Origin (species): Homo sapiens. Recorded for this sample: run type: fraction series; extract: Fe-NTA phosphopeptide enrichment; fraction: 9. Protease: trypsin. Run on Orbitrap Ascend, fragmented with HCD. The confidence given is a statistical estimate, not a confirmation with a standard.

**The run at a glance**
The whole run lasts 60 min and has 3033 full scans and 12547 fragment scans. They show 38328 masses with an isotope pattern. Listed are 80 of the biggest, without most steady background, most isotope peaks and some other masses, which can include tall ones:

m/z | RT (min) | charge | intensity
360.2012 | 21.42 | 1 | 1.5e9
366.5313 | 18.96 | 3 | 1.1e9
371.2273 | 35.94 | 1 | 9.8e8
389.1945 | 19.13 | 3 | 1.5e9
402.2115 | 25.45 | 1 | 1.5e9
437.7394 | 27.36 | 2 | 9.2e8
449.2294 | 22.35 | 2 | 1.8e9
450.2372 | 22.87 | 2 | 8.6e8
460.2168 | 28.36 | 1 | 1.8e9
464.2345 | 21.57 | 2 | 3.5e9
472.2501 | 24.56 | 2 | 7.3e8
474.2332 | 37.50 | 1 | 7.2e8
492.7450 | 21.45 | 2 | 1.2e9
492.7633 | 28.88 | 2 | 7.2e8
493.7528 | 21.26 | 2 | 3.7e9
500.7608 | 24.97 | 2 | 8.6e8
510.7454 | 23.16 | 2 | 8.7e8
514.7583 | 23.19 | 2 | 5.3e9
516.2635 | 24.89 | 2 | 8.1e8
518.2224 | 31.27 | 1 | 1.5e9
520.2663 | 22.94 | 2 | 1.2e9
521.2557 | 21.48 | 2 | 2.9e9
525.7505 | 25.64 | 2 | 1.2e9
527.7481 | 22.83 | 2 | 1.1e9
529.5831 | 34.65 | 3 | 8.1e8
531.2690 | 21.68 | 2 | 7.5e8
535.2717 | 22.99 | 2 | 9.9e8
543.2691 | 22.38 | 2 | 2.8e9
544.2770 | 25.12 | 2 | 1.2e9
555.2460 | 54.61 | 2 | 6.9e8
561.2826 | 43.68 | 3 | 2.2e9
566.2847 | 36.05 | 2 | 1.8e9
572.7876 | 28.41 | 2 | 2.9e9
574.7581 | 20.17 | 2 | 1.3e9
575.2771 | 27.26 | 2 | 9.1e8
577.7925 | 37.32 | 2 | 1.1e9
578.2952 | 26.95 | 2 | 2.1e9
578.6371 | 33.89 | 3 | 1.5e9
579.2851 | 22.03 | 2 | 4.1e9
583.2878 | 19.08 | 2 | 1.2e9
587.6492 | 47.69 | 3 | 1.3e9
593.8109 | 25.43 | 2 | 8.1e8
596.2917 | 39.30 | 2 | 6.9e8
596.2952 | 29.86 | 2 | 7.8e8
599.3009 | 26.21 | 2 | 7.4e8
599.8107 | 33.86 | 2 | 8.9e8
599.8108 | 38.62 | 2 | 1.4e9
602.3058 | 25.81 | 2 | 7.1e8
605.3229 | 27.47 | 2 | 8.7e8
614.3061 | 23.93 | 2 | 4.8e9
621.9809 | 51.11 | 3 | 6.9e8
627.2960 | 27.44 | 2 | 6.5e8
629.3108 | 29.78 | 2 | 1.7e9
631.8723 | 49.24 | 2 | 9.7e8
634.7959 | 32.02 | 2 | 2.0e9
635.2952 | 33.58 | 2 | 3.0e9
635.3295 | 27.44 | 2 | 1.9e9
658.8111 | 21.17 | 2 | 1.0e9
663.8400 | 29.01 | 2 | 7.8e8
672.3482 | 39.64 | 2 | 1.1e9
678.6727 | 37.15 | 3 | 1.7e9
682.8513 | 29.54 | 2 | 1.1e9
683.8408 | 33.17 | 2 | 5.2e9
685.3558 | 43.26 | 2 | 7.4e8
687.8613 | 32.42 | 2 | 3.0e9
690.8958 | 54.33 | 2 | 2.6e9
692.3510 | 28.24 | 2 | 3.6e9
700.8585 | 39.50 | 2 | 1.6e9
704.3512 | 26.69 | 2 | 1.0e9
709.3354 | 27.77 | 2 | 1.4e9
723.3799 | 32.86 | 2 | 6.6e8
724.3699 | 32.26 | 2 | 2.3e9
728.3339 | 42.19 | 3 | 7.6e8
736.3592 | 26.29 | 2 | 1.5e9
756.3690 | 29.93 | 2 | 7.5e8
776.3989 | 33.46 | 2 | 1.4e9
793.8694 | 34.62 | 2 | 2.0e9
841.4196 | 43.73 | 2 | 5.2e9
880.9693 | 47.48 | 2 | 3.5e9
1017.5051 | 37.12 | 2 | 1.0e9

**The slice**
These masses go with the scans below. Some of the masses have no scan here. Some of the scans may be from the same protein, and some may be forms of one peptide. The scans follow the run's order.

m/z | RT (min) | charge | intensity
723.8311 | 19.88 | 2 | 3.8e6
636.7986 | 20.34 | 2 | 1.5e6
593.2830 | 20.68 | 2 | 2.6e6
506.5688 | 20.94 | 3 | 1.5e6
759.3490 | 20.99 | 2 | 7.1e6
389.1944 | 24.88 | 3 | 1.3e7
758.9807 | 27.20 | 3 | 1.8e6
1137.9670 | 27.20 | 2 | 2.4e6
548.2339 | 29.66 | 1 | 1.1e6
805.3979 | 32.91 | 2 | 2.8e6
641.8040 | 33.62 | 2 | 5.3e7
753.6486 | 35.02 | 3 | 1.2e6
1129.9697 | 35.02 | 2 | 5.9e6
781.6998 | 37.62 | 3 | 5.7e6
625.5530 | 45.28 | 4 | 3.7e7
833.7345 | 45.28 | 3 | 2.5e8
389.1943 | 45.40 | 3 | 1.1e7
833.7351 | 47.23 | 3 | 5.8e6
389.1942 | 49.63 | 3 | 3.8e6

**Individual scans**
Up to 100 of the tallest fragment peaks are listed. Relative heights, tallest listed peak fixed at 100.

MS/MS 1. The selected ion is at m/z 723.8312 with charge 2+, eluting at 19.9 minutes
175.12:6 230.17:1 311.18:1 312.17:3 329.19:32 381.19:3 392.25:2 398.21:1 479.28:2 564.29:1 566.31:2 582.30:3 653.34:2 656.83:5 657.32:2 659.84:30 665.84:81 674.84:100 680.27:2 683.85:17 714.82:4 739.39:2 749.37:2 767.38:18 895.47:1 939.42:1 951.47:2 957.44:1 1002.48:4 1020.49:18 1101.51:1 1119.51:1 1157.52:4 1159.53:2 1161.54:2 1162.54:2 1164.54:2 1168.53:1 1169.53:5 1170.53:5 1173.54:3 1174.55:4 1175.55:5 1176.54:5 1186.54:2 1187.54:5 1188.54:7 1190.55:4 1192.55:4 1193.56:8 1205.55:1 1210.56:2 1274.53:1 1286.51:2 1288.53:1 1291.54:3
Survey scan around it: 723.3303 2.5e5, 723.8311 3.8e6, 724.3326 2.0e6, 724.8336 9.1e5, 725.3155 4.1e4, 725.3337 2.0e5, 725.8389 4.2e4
Annotated peaks: y1 (175.12), y3 (329.19), y6 (680.27), b1 (392.25), b2 (479.28), b3 (566.31), b4 (653.34), b5 (767.38), b7 (951.47), y3-H2O (311.18), y3-NH3 (312.17), y4-H3PO4 (398.21), y6-H3PO4 (582.30), y10-H3PO4 (957.44), b5-H2O (749.37), b8-H3PO4 (1020.49), a5 (739.39), precursor-H3PO4²⁺ (674.84), precursor-H2O²⁺ (714.82)
Peptide: (+304.21)-SSSSNPSS(+79.97)PGR (firm)
From: Sister chromatid cohesion protein PDS5 homolog B (PDS5B, Q9NTI5)

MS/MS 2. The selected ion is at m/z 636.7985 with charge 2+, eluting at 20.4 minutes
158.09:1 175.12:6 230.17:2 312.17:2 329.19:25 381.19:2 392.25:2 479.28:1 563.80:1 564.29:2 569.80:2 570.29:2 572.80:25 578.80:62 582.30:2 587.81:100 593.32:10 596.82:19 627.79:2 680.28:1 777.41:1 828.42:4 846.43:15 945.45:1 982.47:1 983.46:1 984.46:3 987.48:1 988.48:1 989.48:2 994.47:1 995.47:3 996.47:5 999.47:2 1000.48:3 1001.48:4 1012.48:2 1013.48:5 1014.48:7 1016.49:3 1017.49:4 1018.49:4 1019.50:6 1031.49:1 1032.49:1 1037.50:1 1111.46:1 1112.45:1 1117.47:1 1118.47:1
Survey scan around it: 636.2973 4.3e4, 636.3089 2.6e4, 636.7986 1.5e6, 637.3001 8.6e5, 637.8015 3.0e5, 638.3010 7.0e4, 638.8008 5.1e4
Relative to scan 1, the neutral mass is about 174.07 Da lighter. The peaks in common include scan 1's b1, b2, y1, y3 and y6. Moved by the same mass: that scan's b5 to 593.32 (b3 here), b7 to 777.41 (b5 here).
Annotated peaks: y1 (175.12), y3 (329.19), y6 (680.28), b1 (392.25), b2 (479.28), b3 (593.32), b5 (777.41), y1-NH3 (158.09), y3-NH3 (312.17), y6-H3PO4 (582.30), b6-H3PO4 (846.43), precursor-H3PO4²⁺ (587.81), precursor-H2O²⁺ (627.79)
Peptide: (+304.21)-SSNPSS(+79.97)PGR (firm)
From: Sister chromatid cohesion protein PDS5 homolog B (PDS5B, Q9NTI5)

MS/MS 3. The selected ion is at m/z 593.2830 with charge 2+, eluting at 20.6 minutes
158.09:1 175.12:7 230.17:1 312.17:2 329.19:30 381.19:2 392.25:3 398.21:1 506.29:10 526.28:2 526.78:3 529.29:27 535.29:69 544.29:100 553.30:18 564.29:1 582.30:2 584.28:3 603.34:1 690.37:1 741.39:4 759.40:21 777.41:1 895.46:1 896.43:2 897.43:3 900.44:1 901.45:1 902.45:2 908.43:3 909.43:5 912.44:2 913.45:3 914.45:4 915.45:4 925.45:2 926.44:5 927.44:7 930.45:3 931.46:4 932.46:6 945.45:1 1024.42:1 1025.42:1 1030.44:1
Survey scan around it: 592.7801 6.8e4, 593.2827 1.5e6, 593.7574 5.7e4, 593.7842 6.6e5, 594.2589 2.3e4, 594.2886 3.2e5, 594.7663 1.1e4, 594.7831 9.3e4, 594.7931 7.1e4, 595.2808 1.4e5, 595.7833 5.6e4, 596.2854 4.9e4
Against scan 2, this peptide measures about 87.03 Da lighter. Shared peaks include that scan's b1, y1 and y3. Moved by the same mass: scan 2's b3 to 506.29 (b2 here), b5 to 690.37 (b4 here).
Annotated peaks: y1 (175.12), y3 (329.19), b1 (392.25), b2 (506.29), b3 (603.34), b4 (690.37), y1-NH3 (158.09), y3-NH3 (312.17), y4-H3PO4 (398.21), y6-H3PO4 (582.30), b5-H3PO4 (759.40), precursor-H3PO4²⁺ (544.29), precursor-H2O²⁺ (584.28)
Peptide: (+304.21)-SNPSS(+79.97)PGR (firm)
From: Sister chromatid cohesion protein PDS5 homolog B (PDS5B, Q9NTI5)

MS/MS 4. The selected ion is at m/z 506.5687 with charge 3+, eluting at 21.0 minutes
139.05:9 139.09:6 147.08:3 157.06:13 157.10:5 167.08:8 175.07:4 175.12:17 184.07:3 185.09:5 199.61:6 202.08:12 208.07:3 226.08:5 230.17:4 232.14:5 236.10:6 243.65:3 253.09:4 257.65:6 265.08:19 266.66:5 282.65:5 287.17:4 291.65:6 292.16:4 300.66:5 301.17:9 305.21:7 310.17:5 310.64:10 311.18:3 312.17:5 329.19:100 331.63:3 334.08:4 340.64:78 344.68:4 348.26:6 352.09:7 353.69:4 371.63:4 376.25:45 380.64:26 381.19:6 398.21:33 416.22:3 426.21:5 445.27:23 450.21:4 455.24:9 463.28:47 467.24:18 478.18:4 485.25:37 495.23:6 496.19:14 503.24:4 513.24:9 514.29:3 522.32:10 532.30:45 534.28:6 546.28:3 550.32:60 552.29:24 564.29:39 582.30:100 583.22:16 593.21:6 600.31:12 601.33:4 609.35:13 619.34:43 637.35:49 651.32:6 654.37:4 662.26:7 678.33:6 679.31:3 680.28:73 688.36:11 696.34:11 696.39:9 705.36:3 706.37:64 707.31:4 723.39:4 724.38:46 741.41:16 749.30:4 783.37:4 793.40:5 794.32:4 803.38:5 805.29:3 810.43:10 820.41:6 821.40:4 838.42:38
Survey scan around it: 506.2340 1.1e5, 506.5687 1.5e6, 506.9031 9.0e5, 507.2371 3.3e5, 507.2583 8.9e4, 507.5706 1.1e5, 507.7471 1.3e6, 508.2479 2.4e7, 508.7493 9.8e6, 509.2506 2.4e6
Relative to scan 1, this peptide measures about 71.04 Da heavier. The peaks in common include scan 1's y1, y3 and y6. Shifted by that mass: scan 1's b1 to 463.28 (b2 here), b2 to 550.32 (b3 here), b3 to 637.35 (b4 here), b4 to 724.38 (b5 here), b5 to 838.42 (b6 here).
Annotated peaks: y1 (175.12), y2 (232.14), y3 (329.19), y4 (496.19), y5 (583.22), y6 (680.28), y6²⁺ (340.64), y7 (794.32), b1 (376.25), b2 (463.28), b3 (550.32), b4 (637.35), b5 (724.38), b6 (838.42), y3-H2O (311.18), y3-NH3 (312.17), y4-H3PO4 (398.21), y4-H2O (478.18), y4-H3PO4²⁺ (199.61), y5-H3PO4 (485.25), y6-H3PO4 (582.30), y6-H2O (662.26), y6-H3PO4²⁺ (291.65), y6-H2O²⁺ (331.63), y7-H3PO4 (696.34), y8-H3PO4 (783.37), b2-H2O (445.27), b3-H2O (532.30), b4-H2O (619.34), b5-H2O (706.37), b6-H2O (820.41), b6-NH3 (821.40), a1 (348.26), a3 (522.32), a4 (609.35), a5 (696.39), a6 (810.43), int. SS-CO (147.08), int. SS-H2O (157.06), int. PS-CO (157.10), int. PS-H2O (167.08), int. SS (175.07), int. SN-H2O (184.07), int. PS (185.09), int. SN (202.08), int. PSS(+79.97)-H2O (334.08), int. PSS(+79.97) (352.09), whole tag (305.21)
Peptide: (+304.21)-ASSSSNPSS(+79.97)PGR (firm)
From: Sister chromatid cohesion protein PDS5 homolog B (PDS5B, Q9NTI5)

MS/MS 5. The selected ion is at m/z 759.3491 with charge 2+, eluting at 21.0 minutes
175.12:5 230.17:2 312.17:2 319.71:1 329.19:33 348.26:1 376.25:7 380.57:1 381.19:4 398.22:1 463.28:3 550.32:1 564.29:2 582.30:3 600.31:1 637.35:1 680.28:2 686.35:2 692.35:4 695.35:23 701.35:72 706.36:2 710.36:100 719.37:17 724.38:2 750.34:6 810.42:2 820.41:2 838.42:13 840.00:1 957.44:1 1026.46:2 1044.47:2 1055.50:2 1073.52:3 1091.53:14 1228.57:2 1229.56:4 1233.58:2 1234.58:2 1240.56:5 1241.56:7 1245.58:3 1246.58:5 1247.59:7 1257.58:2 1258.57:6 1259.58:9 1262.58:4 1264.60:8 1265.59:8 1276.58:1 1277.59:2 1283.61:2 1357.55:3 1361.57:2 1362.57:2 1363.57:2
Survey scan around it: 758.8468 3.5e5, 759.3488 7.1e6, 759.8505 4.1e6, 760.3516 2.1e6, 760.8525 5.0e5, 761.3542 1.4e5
The same neutral mass as scan 4, in a different charge state and at about the same time. The peaks in common include that scan's b2, b3, b4, b5, b6, y1, y3 and y6.
Annotated peaks: y1 (175.12), y3 (329.19), y6 (680.28), b1 (376.25), b2 (463.28), b3 (550.32), b4 (637.35), b5 (724.38), b6 (838.42), y3-NH3 (312.17), y4-H3PO4 (398.22), y6-H3PO4 (582.30), y10-H3PO4 (957.44), y11-H3PO4 (1044.47), b5-H2O (706.36), b6-H2O (820.41), b9-H3PO4 (1091.53), a1 (348.26), a6 (810.42), precursor-H3PO4²⁺ (710.36), precursor-H2O²⁺ (750.34)
Peptide: (+304.21)-ASSSSNPSS(+79.97)PGR (good)
From: Sister chromatid cohesion protein PDS5 homolog B (PDS5B, Q9NTI5)

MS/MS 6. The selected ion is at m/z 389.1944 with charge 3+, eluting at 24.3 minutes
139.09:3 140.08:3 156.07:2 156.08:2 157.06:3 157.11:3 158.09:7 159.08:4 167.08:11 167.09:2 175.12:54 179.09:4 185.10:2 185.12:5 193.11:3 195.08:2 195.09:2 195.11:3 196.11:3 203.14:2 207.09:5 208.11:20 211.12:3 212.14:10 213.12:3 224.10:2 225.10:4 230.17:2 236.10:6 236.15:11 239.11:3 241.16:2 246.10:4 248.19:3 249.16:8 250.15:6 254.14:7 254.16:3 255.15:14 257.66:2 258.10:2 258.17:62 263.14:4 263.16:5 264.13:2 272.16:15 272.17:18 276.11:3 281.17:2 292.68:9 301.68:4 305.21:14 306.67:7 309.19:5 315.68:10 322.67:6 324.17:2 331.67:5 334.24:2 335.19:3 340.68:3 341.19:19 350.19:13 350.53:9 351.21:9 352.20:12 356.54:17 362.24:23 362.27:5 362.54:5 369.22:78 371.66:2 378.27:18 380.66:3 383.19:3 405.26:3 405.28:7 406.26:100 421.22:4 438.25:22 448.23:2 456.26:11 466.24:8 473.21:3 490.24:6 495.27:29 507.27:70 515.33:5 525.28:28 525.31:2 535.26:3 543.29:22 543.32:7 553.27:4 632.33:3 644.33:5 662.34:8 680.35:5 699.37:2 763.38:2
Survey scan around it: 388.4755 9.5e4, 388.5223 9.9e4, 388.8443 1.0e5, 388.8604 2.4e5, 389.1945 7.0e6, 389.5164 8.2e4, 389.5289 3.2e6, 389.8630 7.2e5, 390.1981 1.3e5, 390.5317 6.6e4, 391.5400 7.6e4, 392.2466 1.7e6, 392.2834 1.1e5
Annotated peaks: y1 (175.12), y2 (272.17), y3 (369.22), y3²⁺ (185.12), y4 (456.26), y6²⁺ (380.66), b1 (406.26), b2 (543.32), b2²⁺ (272.16), y1-H2O (157.11), y1-NH3 (158.09), y2-H2O (254.16), y2-NH3 (255.15), y3-H2O (351.21), y3-NH3 (352.20), y4-H2O (438.25), y5-H3PO4 (525.28), y5-H3PO4²⁺ (263.14), y6-H3PO4 (662.34), y6-H3PO4²⁺ (331.67), y6-H2O²⁺ (371.66), b2-H2O (525.31), b2-H2O²⁺ (263.16), b3-H3PO4²⁺ (306.67), b4-H3PO4 (699.37), b4-H3PO4²⁺ (350.19), a1 (378.27), a2 (515.33), precursor-H3PO4³⁺ (356.54), precursor-H2O³⁺ (383.19), int. PP (195.11), whole tag (305.21)
Peptide: (+304.21)-THS(+79.97)SPPR (tentative); (+304.21)-THSS(+79.97)PPR (tentative)
These differ only in where the modification sits.
From: Hepatic and glial cell adhesion molecule (HEPACAM, Q14CZ8)

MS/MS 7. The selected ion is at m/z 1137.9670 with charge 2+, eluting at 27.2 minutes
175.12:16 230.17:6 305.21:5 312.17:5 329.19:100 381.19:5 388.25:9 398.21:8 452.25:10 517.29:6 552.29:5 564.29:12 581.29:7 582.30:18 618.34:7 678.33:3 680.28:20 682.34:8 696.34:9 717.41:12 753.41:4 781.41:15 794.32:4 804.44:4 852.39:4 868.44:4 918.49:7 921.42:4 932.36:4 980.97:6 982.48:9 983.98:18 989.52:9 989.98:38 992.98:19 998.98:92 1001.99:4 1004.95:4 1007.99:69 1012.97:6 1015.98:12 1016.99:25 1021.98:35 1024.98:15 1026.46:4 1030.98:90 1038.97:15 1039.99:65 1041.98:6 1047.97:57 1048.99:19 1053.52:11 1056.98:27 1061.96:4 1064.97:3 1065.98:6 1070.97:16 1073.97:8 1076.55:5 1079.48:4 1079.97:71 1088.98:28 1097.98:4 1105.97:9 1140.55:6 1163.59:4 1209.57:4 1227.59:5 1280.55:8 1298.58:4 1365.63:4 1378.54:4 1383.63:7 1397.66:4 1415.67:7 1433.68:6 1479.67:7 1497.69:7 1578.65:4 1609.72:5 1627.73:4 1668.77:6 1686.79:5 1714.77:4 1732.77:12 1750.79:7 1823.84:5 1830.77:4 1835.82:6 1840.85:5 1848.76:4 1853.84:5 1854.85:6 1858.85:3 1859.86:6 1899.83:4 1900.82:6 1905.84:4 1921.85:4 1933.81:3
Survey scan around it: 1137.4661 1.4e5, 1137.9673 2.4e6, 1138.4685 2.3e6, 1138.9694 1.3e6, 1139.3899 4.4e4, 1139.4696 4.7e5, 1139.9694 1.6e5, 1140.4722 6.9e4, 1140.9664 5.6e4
Relative to scan 4, this peptide measures about 757.24 Da heavier. The peaks in common include that scan's y1, y3, y6 and y7.
Annotated peaks: y1 (175.12), y3 (329.19), y6 (680.28), y7 (794.32), b1 (452.25), b2 (581.29), b3 (682.34), b4 (781.41), b5 (868.44), b6 (982.48), b7 (1053.52), b8 (1140.55), b9 (1227.59), y3-NH3 (312.17), y4-H3PO4 (398.21), y6-H3PO4 (582.30), y7-H3PO4 (696.34), b2-CH4SO (517.29), b3-CH4SO (618.34), b4-CH4SO (717.41), b5-CH4SO (804.44), b6-CH4SO (918.49), b7-CH4SO (989.52), b8-CH4SO (1076.55), b9-CH4SO (1163.59), b9-H2O (1209.57), b11-H3PO4 (1383.63), b12-H3PO4 (1497.69), b15-H3PO4 (1848.76), a4 (753.41), precursor-H3PO4²⁺ (1088.98), precursor-CH4SO²⁺ (1105.97), whole tag (305.21)
Peptide: (+304.21)-M(+15.99)ETVSNASSSS(+79.97)NPSS(+79.97)PGR (fair); (+304.21)-M(+15.99)ETVSNASSS(+79.97)SNPSS(+79.97)PGR (speculative); (+304.21)-M(+15.99)ETVSNASS(+79.97)SSNPSS(+79.97)PGR (speculative)
These differ only in where the modification sits.
From: Sister chromatid cohesion protein PDS5 homolog B (PDS5B, Q9NTI5)

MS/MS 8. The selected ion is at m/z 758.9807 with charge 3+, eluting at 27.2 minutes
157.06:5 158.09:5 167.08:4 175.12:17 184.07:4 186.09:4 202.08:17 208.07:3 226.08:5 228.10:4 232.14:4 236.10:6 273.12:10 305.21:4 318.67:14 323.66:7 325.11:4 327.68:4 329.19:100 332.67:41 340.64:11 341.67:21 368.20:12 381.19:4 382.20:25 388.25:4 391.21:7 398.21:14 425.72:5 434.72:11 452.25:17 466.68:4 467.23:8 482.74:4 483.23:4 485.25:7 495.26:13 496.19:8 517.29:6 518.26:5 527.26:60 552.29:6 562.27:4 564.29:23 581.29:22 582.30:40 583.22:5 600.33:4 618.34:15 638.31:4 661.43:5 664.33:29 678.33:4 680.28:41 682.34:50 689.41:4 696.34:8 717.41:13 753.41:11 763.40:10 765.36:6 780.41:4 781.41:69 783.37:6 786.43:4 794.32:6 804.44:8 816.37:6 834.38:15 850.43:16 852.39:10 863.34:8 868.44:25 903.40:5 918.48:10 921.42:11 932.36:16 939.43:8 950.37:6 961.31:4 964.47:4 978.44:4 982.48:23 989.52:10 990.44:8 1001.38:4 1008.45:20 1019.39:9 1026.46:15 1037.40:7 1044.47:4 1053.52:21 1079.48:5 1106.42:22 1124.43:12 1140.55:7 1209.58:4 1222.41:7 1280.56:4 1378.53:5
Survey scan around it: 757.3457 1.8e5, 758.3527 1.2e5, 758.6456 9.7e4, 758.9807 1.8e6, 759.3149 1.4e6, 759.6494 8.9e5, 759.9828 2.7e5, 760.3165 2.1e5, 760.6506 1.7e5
Relative to scan 4, the neutral mass is about 757.24 Da heavier. Shared peaks include scan 4's y1, y2, y3, y4, y5, y6, y6²⁺ and y7.
Annotated peaks: y1 (175.12), y2 (232.14), y3 (329.19), y4 (496.19), y5 (583.22), y6 (680.28), y6²⁺ (340.64), y7 (794.32), y8 (961.31), y11 (1222.41), b1 (452.25), b2 (581.29), b3 (682.34), b4 (781.41), b5 (868.44), b6 (982.48), b7 (1053.52), b8 (1140.55), y1-NH3 (158.09), y4-H3PO4 (398.21), y5-H3PO4 (485.25), y6-H3PO4 (582.30), y7-H3PO4 (696.34), y8-H3PO4 (863.34), y9-H3PO4 (950.37), y10-H3PO4 (1037.40), y11-H3PO4 (1124.43), b2-CH4SO (517.29), b3-CH4SO (618.34), b3-H2O (664.33), b4-CH4SO (717.41), b4-H2O (763.40), b5-CH4SO (804.44), b5-H2O (850.43), b6-CH4SO (918.48), b6-H2O (964.47), b7-CH4SO (989.52), b9-H2O (1209.58), a4 (753.41), int. SN-H2O (184.07), int. NA (186.09), int. SN (202.08), int. SNA (273.12), whole tag (305.21)
Peptide: (+304.21)-M(+15.99)ETVSNASSSS(+79.97)NPSS(+79.97)PGR (fair); (+304.21)-M(+15.99)ETVSNASSS(+79.97)SNPSS(+79.97)PGR (speculative)
These differ only in where the modification sits.
From: Sister chromatid cohesion protein PDS5 homolog B (PDS5B, Q9NTI5)

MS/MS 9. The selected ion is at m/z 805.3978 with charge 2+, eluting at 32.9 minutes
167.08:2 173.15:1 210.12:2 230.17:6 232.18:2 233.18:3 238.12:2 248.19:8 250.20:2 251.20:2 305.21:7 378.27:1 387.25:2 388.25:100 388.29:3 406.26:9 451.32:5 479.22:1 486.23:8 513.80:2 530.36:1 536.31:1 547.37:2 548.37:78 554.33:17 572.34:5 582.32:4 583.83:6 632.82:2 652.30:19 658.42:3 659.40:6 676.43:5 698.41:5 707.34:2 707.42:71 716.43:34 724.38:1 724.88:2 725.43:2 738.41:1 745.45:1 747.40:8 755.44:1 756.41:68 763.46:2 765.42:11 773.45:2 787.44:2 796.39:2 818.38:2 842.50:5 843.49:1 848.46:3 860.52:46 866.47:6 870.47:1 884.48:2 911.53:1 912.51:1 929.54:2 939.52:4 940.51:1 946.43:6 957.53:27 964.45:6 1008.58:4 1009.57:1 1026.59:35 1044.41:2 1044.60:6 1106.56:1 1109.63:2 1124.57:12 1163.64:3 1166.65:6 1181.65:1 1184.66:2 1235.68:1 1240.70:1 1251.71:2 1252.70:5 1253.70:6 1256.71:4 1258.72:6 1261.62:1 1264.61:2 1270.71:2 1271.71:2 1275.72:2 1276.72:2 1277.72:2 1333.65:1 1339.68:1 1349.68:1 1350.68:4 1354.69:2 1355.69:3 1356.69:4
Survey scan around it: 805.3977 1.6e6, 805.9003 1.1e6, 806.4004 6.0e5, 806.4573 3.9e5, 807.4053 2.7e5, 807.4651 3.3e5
Annotated peaks: y1 (451.32), y2 (548.37), y3 (676.43), y4 (763.46), y5 (860.52), y7 (1124.57), b1 (486.23), y2-H2O (530.36), y3-H2O (658.42), y3-NH3 (659.40), y4-H2O (745.45), y5-H2O (842.50), y5-NH3 (843.49), y6-H3PO4 (929.54), y7-H3PO4 (1026.59), y7-H2O (1106.56), y7-H3PO4²⁺ (513.80), b3-H3PO4 (652.30), b6-H3PO4 (964.45), b6-H2O (1044.41), precursor-H3PO4²⁺ (756.41), precursor-H2O²⁺ (796.39), whole tag (305.21)
Peptide: (+304.21)-T(+79.97)PS(+79.97)PSQPK(+304.21) (firm)
From: Sister chromatid cohesion protein PDS5 homolog B (PDS5B, Q9NTI5)

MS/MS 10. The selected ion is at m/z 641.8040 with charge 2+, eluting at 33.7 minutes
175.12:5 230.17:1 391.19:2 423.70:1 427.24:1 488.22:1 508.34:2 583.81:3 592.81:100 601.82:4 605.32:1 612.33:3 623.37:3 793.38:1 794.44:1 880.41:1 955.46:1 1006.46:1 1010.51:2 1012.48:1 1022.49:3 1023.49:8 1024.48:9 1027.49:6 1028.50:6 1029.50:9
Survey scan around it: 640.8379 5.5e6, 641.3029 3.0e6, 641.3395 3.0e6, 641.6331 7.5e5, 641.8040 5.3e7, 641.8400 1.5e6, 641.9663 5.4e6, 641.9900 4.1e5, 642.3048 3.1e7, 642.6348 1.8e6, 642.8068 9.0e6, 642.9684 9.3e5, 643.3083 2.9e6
Annotated peaks: y1 (175.12), y3 (391.19), b3 (612.33), y7-H3PO4 (793.38), b5-H3PO4 (794.44), b7-H3PO4 (1010.51), precursor-H3PO4²⁺ (592.81)
Peptide: (+304.21)-SGYLS(+79.97)SER (good)
From: Ezrin (EZR, P15311)

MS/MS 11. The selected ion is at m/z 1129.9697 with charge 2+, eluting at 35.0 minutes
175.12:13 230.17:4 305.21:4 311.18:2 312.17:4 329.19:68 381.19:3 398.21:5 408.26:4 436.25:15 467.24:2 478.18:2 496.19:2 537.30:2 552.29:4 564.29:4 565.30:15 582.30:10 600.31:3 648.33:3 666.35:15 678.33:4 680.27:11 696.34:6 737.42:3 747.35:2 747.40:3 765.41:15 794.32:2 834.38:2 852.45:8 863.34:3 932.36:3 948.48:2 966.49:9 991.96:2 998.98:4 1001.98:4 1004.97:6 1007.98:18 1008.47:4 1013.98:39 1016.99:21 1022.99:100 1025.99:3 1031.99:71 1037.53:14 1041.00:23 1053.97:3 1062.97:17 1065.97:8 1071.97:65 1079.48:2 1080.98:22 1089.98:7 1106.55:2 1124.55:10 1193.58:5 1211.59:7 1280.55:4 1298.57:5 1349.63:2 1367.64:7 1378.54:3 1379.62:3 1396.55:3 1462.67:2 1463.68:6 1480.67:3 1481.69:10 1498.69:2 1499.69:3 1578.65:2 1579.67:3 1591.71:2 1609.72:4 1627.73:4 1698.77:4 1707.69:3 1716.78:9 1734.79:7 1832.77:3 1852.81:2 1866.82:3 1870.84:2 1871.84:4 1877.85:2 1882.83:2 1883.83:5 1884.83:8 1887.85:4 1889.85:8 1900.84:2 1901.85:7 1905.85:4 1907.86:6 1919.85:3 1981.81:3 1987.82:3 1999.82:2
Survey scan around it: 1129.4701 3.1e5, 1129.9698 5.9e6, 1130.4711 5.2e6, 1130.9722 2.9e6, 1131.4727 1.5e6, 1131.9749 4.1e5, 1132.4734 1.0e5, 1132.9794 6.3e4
Relative to scan 4, this peptide measures about 741.24 Da heavier. Recurring here: that scan's y1, y3, y4, y6 and y7. Shifted by that mass: that scan's b6 to 1579.67 (b12 here).
Annotated peaks: y1 (175.12), y3 (329.19), y4 (496.19), y6 (680.27), y7 (794.32), b1 (436.25), b2 (565.30), b3 (666.35), b4 (765.41), b5 (852.45), b6 (966.49), b7 (1037.53), b8 (1124.55), b9 (1211.59), b12 (1579.67), y3-H2O (311.18), y3-NH3 (312.17), y4-H3PO4 (398.21), y4-H2O (478.18), y6-H3PO4 (582.30), y7-H3PO4 (696.34), y8-H3PO4 (863.34), y14-H3PO4 (1396.55), b3-H2O (648.33), b4-H2O (747.40), b6-H2O (948.48), b8-H2O (1106.55), b9-H2O (1193.58), b11-H3PO4 (1367.64), b12-H3PO4 (1481.69), b15-H3PO4 (1832.77), a1 (408.26), a2 (537.30), a4 (737.42), precursor-H3PO4²⁺ (1080.98), whole tag (305.21)
Peptide: (+304.21)-METVSNASSSS(+79.97)NPSS(+79.97)PGR (good)
From: Sister chromatid cohesion protein PDS5 homolog B (PDS5B, Q9NTI5)

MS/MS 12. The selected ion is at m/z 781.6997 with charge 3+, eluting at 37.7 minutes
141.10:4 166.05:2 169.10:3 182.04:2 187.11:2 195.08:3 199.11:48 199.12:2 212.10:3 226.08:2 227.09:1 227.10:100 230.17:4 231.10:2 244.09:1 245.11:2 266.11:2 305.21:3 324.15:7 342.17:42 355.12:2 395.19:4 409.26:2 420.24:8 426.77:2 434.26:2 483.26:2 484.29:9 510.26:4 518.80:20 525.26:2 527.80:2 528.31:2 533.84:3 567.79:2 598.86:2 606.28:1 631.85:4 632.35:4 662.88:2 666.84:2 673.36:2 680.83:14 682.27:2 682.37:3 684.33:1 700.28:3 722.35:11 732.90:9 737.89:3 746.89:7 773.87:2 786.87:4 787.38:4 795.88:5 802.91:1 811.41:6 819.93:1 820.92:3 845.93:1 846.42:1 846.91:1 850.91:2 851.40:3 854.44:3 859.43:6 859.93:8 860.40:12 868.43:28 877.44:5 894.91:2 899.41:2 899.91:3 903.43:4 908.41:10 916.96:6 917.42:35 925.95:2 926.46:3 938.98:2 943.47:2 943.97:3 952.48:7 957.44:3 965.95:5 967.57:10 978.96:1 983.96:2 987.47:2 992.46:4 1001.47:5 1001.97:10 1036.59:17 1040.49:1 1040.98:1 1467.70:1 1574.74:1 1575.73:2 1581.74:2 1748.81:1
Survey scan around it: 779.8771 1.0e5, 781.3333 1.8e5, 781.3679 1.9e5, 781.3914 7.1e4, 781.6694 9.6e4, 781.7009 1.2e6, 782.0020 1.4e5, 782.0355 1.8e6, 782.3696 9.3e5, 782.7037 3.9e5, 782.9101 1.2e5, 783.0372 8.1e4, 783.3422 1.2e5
Annotated peaks: y2 (245.11), y3 (342.17), y5 (510.26), b1 (420.24), b2²⁺ (426.77), b3 (967.57), b3²⁺ (484.29), b4²⁺ (567.79), b6²⁺ (680.83), b8²⁺ (795.88), b9²⁺ (860.40), b10²⁺ (917.42), b11²⁺ (965.95), b12²⁺ (1001.47), y2-H2O (227.10), y3-H2O (324.15), y4-H2O (395.19), b4-H3PO4 (1036.59), b4-H3PO4²⁺ (518.80), b6-H3PO4²⁺ (631.85), b7-H3PO4²⁺ (682.37), b7-H2O²⁺ (722.35), b8-H3PO4²⁺ (746.89), b8-H2O²⁺ (786.87), b9-H3PO4²⁺ (811.41), b9-H2O²⁺ (851.40), b10-H3PO4²⁺ (868.43), b10-H2O²⁺ (908.41), b11-H3PO4²⁺ (916.96), b11-NH3²⁺ (957.44), b12-H3PO4²⁺ (952.48), b12-H2O²⁺ (992.46), int. PA-CO (141.10), int. PA (169.10), int. NP (212.10), int. EN-H2O (226.08), int. ET (231.10), int. EN (244.09), int. PETEEN (700.28), whole tag (305.21), b6-H3PO4²⁺ 13C (632.35), b8-H2O²⁺ 13C (787.38), b12²⁺ 13C (1001.97)
Peptide: (+304.21)-DK(+304.21)DS(+79.97)PETEENPAPEP (firm)
From: Hepatic and glial cell adhesion molecule (HEPACAM, Q14CZ8)

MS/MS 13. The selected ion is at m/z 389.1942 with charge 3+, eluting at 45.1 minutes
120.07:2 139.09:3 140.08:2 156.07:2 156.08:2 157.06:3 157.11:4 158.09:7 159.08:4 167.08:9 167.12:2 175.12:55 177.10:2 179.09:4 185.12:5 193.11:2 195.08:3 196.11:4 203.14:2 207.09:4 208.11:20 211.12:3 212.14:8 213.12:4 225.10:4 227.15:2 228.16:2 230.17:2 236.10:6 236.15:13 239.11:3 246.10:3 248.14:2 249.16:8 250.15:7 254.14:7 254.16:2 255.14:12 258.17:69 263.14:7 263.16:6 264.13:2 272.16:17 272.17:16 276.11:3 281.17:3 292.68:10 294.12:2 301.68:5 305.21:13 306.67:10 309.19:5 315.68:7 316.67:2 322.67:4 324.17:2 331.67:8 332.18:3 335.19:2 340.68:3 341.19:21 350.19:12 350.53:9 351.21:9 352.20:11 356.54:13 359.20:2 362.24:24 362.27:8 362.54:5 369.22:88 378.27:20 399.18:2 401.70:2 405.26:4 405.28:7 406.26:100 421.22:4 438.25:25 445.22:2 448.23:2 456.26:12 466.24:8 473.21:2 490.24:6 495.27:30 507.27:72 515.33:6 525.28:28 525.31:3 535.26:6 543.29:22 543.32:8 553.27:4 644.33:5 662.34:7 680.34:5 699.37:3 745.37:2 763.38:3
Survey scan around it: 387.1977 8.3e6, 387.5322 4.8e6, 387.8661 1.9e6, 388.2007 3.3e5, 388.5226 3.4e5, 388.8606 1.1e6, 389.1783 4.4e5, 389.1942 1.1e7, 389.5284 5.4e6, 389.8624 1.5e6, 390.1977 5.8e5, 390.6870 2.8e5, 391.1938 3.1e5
Annotated peaks: y1 (175.12), y2 (272.17), y3 (369.22), y3²⁺ (185.12), y4 (456.26), b1 (406.26), b2 (543.32), b2²⁺ (272.16), b4²⁺ (399.18), y1-H2O (157.11), y1-NH3 (158.09), y2-H2O (254.16), y2-NH3 (255.14), y3-H2O (351.21), y3-NH3 (352.20), y4-H2O (438.25), y5-H3PO4 (525.28), y5-H3PO4²⁺ (263.14), y6-H3PO4 (662.34), y6-H3PO4²⁺ (331.67), b2-H2O (525.31), b2-H2O²⁺ (263.16), b3-H3PO4²⁺ (306.67), b4-H3PO4 (699.37), b4-H3PO4²⁺ (350.19), a1 (378.27), a2 (515.33), precursor-H3PO4³⁺ (356.54), whole tag (305.21)
Peptide: (+304.21)-THS(+79.97)SPPR (tentative); (+304.21)-THSS(+79.97)PPR (tentative)
These differ only in where the modification sits.
From: Hepatic and glial cell adhesion molecule (HEPACAM, Q14CZ8)

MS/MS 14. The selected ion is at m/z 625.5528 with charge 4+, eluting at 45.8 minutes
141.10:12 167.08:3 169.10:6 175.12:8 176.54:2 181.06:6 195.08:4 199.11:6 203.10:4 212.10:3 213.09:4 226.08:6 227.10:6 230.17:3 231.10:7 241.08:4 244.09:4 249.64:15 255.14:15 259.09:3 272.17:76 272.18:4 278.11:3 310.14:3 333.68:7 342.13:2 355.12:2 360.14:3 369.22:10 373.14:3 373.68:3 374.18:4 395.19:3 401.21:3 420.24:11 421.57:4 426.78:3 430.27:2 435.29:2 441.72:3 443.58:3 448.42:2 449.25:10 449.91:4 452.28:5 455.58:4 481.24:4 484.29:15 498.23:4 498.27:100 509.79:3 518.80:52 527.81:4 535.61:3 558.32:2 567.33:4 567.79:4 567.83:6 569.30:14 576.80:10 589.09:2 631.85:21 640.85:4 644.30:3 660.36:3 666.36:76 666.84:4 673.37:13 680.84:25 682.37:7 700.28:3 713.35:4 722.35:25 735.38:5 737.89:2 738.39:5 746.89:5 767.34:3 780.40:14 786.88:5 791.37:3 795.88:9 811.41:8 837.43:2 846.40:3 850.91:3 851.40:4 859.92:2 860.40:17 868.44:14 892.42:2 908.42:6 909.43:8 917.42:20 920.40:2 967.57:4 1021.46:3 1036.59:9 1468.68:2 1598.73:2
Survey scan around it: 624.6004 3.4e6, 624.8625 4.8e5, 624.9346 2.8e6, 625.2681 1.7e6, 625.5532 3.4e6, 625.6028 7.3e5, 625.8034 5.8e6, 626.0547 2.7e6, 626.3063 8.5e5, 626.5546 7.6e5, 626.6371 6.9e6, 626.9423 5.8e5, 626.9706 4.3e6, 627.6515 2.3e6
Compared with scan 12, the neutral mass is about 156.10 Da heavier. Shared peaks include that scan's b2²⁺, b3, b3²⁺, b4²⁺, b6²⁺, b8²⁺, b9²⁺ and b10²⁺. Shifted by that mass: that scan's y2 to 401.21 (y3 here), y3 to 498.27 (y4 here), y5 to 666.36 (y6 here).
Annotated peaks: y1 (175.12), y2 (272.17), y3 (401.21), y4 (498.27), y4²⁺ (249.64), y5 (569.30), y6 (666.36), y6²⁺ (333.68), y7 (780.40), b1 (420.24), b2²⁺ (426.78), b3 (967.57), b3²⁺ (484.29), b4²⁺ (567.79), b6²⁺ (680.84), b8²⁺ (795.88), b9²⁺ (860.40), b10²⁺ (917.42), y2-NH3 (255.14), y4-NH3 (481.24), y8-NH3 (892.42), y9-NH3 (1021.46), b4-H3PO4 (1036.59), b4-H3PO4²⁺ (518.80), b5-H3PO4²⁺ (567.33), b6-H3PO4²⁺ (631.85), b7-H3PO4²⁺ (682.37), b7-H2O²⁺ (722.35), b8-H3PO4²⁺ (746.89), b8-H2O²⁺ (786.88), b9-H3PO4²⁺ (811.41), b9-H2O²⁺ (851.40), b10-H3PO4²⁺ (868.44), b10-H2O²⁺ (908.42), int. PA-CO (141.10), int. PA (169.10), int. PE-CO (199.11), int. ET-CO (203.10), int. NP (212.10), int. ET-H2O (213.09), int. EN-H2O (226.08), int. PE (227.10), int. ET (231.10), int. EE-H2O (241.08), int. EN (244.09), int. EE (259.09), int. ETE-H2O (342.13), int. EEN-H2O (355.12), int. ETE (360.14), int. EEN (373.14), int. PAPE (395.19), int. PETEEN (700.28)
Peptide: (+304.21)-DK(+304.21)DS(+79.97)PETEENPAPEPR (firm)
From: Hepatic and glial cell adhesion molecule (HEPACAM, Q14CZ8)

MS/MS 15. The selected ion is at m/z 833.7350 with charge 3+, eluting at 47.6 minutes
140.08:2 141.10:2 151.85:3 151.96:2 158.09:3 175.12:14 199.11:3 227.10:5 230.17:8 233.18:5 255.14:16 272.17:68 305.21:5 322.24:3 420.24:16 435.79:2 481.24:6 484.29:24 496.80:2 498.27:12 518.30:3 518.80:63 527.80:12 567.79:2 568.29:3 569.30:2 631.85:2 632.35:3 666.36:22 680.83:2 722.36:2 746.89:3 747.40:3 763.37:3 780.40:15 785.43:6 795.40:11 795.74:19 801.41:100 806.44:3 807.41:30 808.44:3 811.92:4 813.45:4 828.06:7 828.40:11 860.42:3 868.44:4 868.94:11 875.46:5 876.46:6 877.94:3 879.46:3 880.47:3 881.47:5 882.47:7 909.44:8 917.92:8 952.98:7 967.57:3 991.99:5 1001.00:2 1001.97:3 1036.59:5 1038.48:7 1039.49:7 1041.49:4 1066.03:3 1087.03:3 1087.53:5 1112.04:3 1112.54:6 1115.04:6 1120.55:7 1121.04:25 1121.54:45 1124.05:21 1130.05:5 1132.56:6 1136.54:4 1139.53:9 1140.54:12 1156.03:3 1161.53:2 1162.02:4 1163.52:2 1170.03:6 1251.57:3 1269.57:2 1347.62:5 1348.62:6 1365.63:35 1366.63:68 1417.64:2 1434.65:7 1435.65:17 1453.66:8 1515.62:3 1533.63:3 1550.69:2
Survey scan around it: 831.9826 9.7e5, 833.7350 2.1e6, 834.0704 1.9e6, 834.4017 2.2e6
The same neutral mass as scan 14, in a different charge state, but 2 min later. Recurring here: that scan's b4²⁺, b6²⁺, y1, y2, y4, y5, y6 and y7.
Annotated peaks: y1 (175.12), y2 (272.17), y4 (498.27), y5 (569.30), y6 (666.36), y7 (780.40), y8 (909.44), y9 (1038.48), y10 (1139.53), y12 (1365.63), b1 (420.24), b3 (967.57), b3²⁺ (484.29), b4²⁺ (567.79), b6²⁺ (680.83), y1-NH3 (158.09), y2-NH3 (255.14), y4-NH3 (481.24), y7-NH3 (763.37), y12-H2O (1347.62), y13-H3PO4 (1434.65), b4-H3PO4 (1036.59), b4-H3PO4²⁺ (518.80), b6-H3PO4²⁺ (631.85), b7-H2O²⁺ (722.36), b8-H3PO4²⁺ (746.89), b10-H3PO4²⁺ (868.44), b13-H3PO4²⁺ (1001.00), b13-NH3²⁺ (1041.49), precursor-NH3³⁺ (828.06), int. PE-CO (199.11), int. PE (227.10), whole tag (305.21), b4²⁺ 13C (568.29), b6-H3PO4²⁺ 13C (632.35), b8-H3PO4²⁺ 13C (747.40), precursor-NH3³⁺ 13C (828.40), y9 13C (1039.49), y10 13C (1140.54), y12-H2O 13C (1348.62)
Peptide: (+304.21)-DK(+304.21)DS(+79.97)PETEENPAPEPR (firm)
From: Hepatic and glial cell adhesion molecule (HEPACAM, Q14CZ8)

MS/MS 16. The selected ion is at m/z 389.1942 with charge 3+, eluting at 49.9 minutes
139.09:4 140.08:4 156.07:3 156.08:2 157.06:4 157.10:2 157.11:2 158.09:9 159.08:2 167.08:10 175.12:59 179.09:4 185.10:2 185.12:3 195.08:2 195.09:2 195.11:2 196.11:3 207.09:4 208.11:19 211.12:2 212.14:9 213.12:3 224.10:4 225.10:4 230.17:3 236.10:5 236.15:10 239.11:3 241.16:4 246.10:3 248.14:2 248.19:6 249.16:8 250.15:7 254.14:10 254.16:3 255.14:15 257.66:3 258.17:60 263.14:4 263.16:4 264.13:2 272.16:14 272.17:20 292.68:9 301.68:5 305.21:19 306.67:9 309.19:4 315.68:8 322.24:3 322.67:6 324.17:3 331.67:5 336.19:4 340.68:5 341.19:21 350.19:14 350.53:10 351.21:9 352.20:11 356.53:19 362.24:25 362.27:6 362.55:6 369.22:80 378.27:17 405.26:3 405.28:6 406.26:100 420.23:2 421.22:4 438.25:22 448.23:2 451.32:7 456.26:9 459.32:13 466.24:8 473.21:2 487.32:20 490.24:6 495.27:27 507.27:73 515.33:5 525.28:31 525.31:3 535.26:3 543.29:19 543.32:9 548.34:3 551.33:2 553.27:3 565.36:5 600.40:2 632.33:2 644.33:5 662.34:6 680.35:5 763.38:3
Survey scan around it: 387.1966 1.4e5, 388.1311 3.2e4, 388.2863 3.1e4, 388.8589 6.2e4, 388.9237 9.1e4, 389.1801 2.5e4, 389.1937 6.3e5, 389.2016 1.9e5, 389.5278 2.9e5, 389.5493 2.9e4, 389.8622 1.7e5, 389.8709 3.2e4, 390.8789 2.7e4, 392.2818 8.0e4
Annotated peaks: y1 (175.12), y2 (272.17), y3 (369.22), y3²⁺ (185.12), y4 (456.26), b1 (406.26), b2 (543.32), b2²⁺ (272.16), y1-H2O (157.11), y1-NH3 (158.09), y2-H2O (254.16), y2-NH3 (255.14), y3-H2O (351.21), y3-NH3 (352.20), y4-H2O (438.25), y5-H3PO4 (525.28), y5-H3PO4²⁺ (263.14), y6-H3PO4 (662.34), y6-H3PO4²⁺ (331.67), b2-H2O (525.31), b2-H2O²⁺ (263.16), b3-H3PO4²⁺ (306.67), b4-H3PO4²⁺ (350.19), a1 (378.27), a2 (515.33), precursor-H3PO4³⁺ (356.53), int. PP (195.11), whole tag (305.21)
Peptide: (+304.21)-THS(+79.97)SPPR (tentative); (+304.21)-THSS(+79.97)PPR (tentative)
These differ only in where the modification sits.
From: Hepatic and glial cell adhesion molecule (HEPACAM, Q14CZ8)

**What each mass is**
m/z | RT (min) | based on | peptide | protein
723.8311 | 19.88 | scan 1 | (+304.21)-SSSSNPSS(+79.97)PGR | PDS5B
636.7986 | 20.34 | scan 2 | (+304.21)-SSNPSS(+79.97)PGR | PDS5B
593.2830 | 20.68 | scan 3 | (+304.21)-SNPSS(+79.97)PGR | PDS5B
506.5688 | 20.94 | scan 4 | (+304.21)-ASSSSNPSS(+79.97)PGR | PDS5B
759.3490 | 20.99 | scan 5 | (+304.21)-ASSSSNPSS(+79.97)PGR | PDS5B
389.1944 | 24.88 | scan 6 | (+304.21)-THS(+79.97)SPPR (site uncertain) | HEPACAM
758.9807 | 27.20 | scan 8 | (+304.21)-M(+15.99)ETVSNASSSS(+79.97)NPSS(+79.97)PGR (site uncertain) | PDS5B
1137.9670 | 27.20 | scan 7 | (+304.21)-M(+15.99)ETVSNASSSS(+79.97)NPSS(+79.97)PGR (site uncertain) | PDS5B
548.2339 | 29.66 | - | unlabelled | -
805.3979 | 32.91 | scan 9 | (+304.21)-T(+79.97)PS(+79.97)PSQPK(+304.21) | PDS5B
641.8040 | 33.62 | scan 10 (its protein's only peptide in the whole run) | (+304.21)-SGYLS(+79.97)SER | EZR (rests on one peptide)
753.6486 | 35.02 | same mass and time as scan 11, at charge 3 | (+304.21)-METVSNASSSS(+79.97)NPSS(+79.97)PGR | PDS5B
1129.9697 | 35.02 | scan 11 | (+304.21)-METVSNASSSS(+79.97)NPSS(+79.97)PGR | PDS5B
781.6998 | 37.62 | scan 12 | (+304.21)-DK(+304.21)DS(+79.97)PETEENPAPEP | HEPACAM
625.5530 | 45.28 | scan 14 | (+304.21)-DK(+304.21)DS(+79.97)PETEENPAPEPR | HEPACAM
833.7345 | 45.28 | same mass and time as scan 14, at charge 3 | (+304.21)-DK(+304.21)DS(+79.97)PETEENPAPEPR | HEPACAM
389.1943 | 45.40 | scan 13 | (+304.21)-THS(+79.97)SPPR (site uncertain) | HEPACAM
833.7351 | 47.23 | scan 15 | (+304.21)-DK(+304.21)DS(+79.97)PETEENPAPEPR | HEPACAM
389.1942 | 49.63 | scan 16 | (+304.21)-THS(+79.97)SPPR (site uncertain) | HEPACAM

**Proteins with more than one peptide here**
- Scans 1, 2, 3, 4, 5, 7, 8, 9 and 11: 6 peptides of Sister chromatid cohesion protein PDS5 homolog B (PDS5B, Q9NTI5). These scans cover residues 1152-1169 and 1381-1388 of its 1447 residues.
- Scans 6, 12, 13, 14, 15 and 16: 3 peptides of Hepatic and glial cell adhesion molecule (HEPACAM, Q14CZ8). These scans cover residues 315-330 and 374-380 of its 416 residues.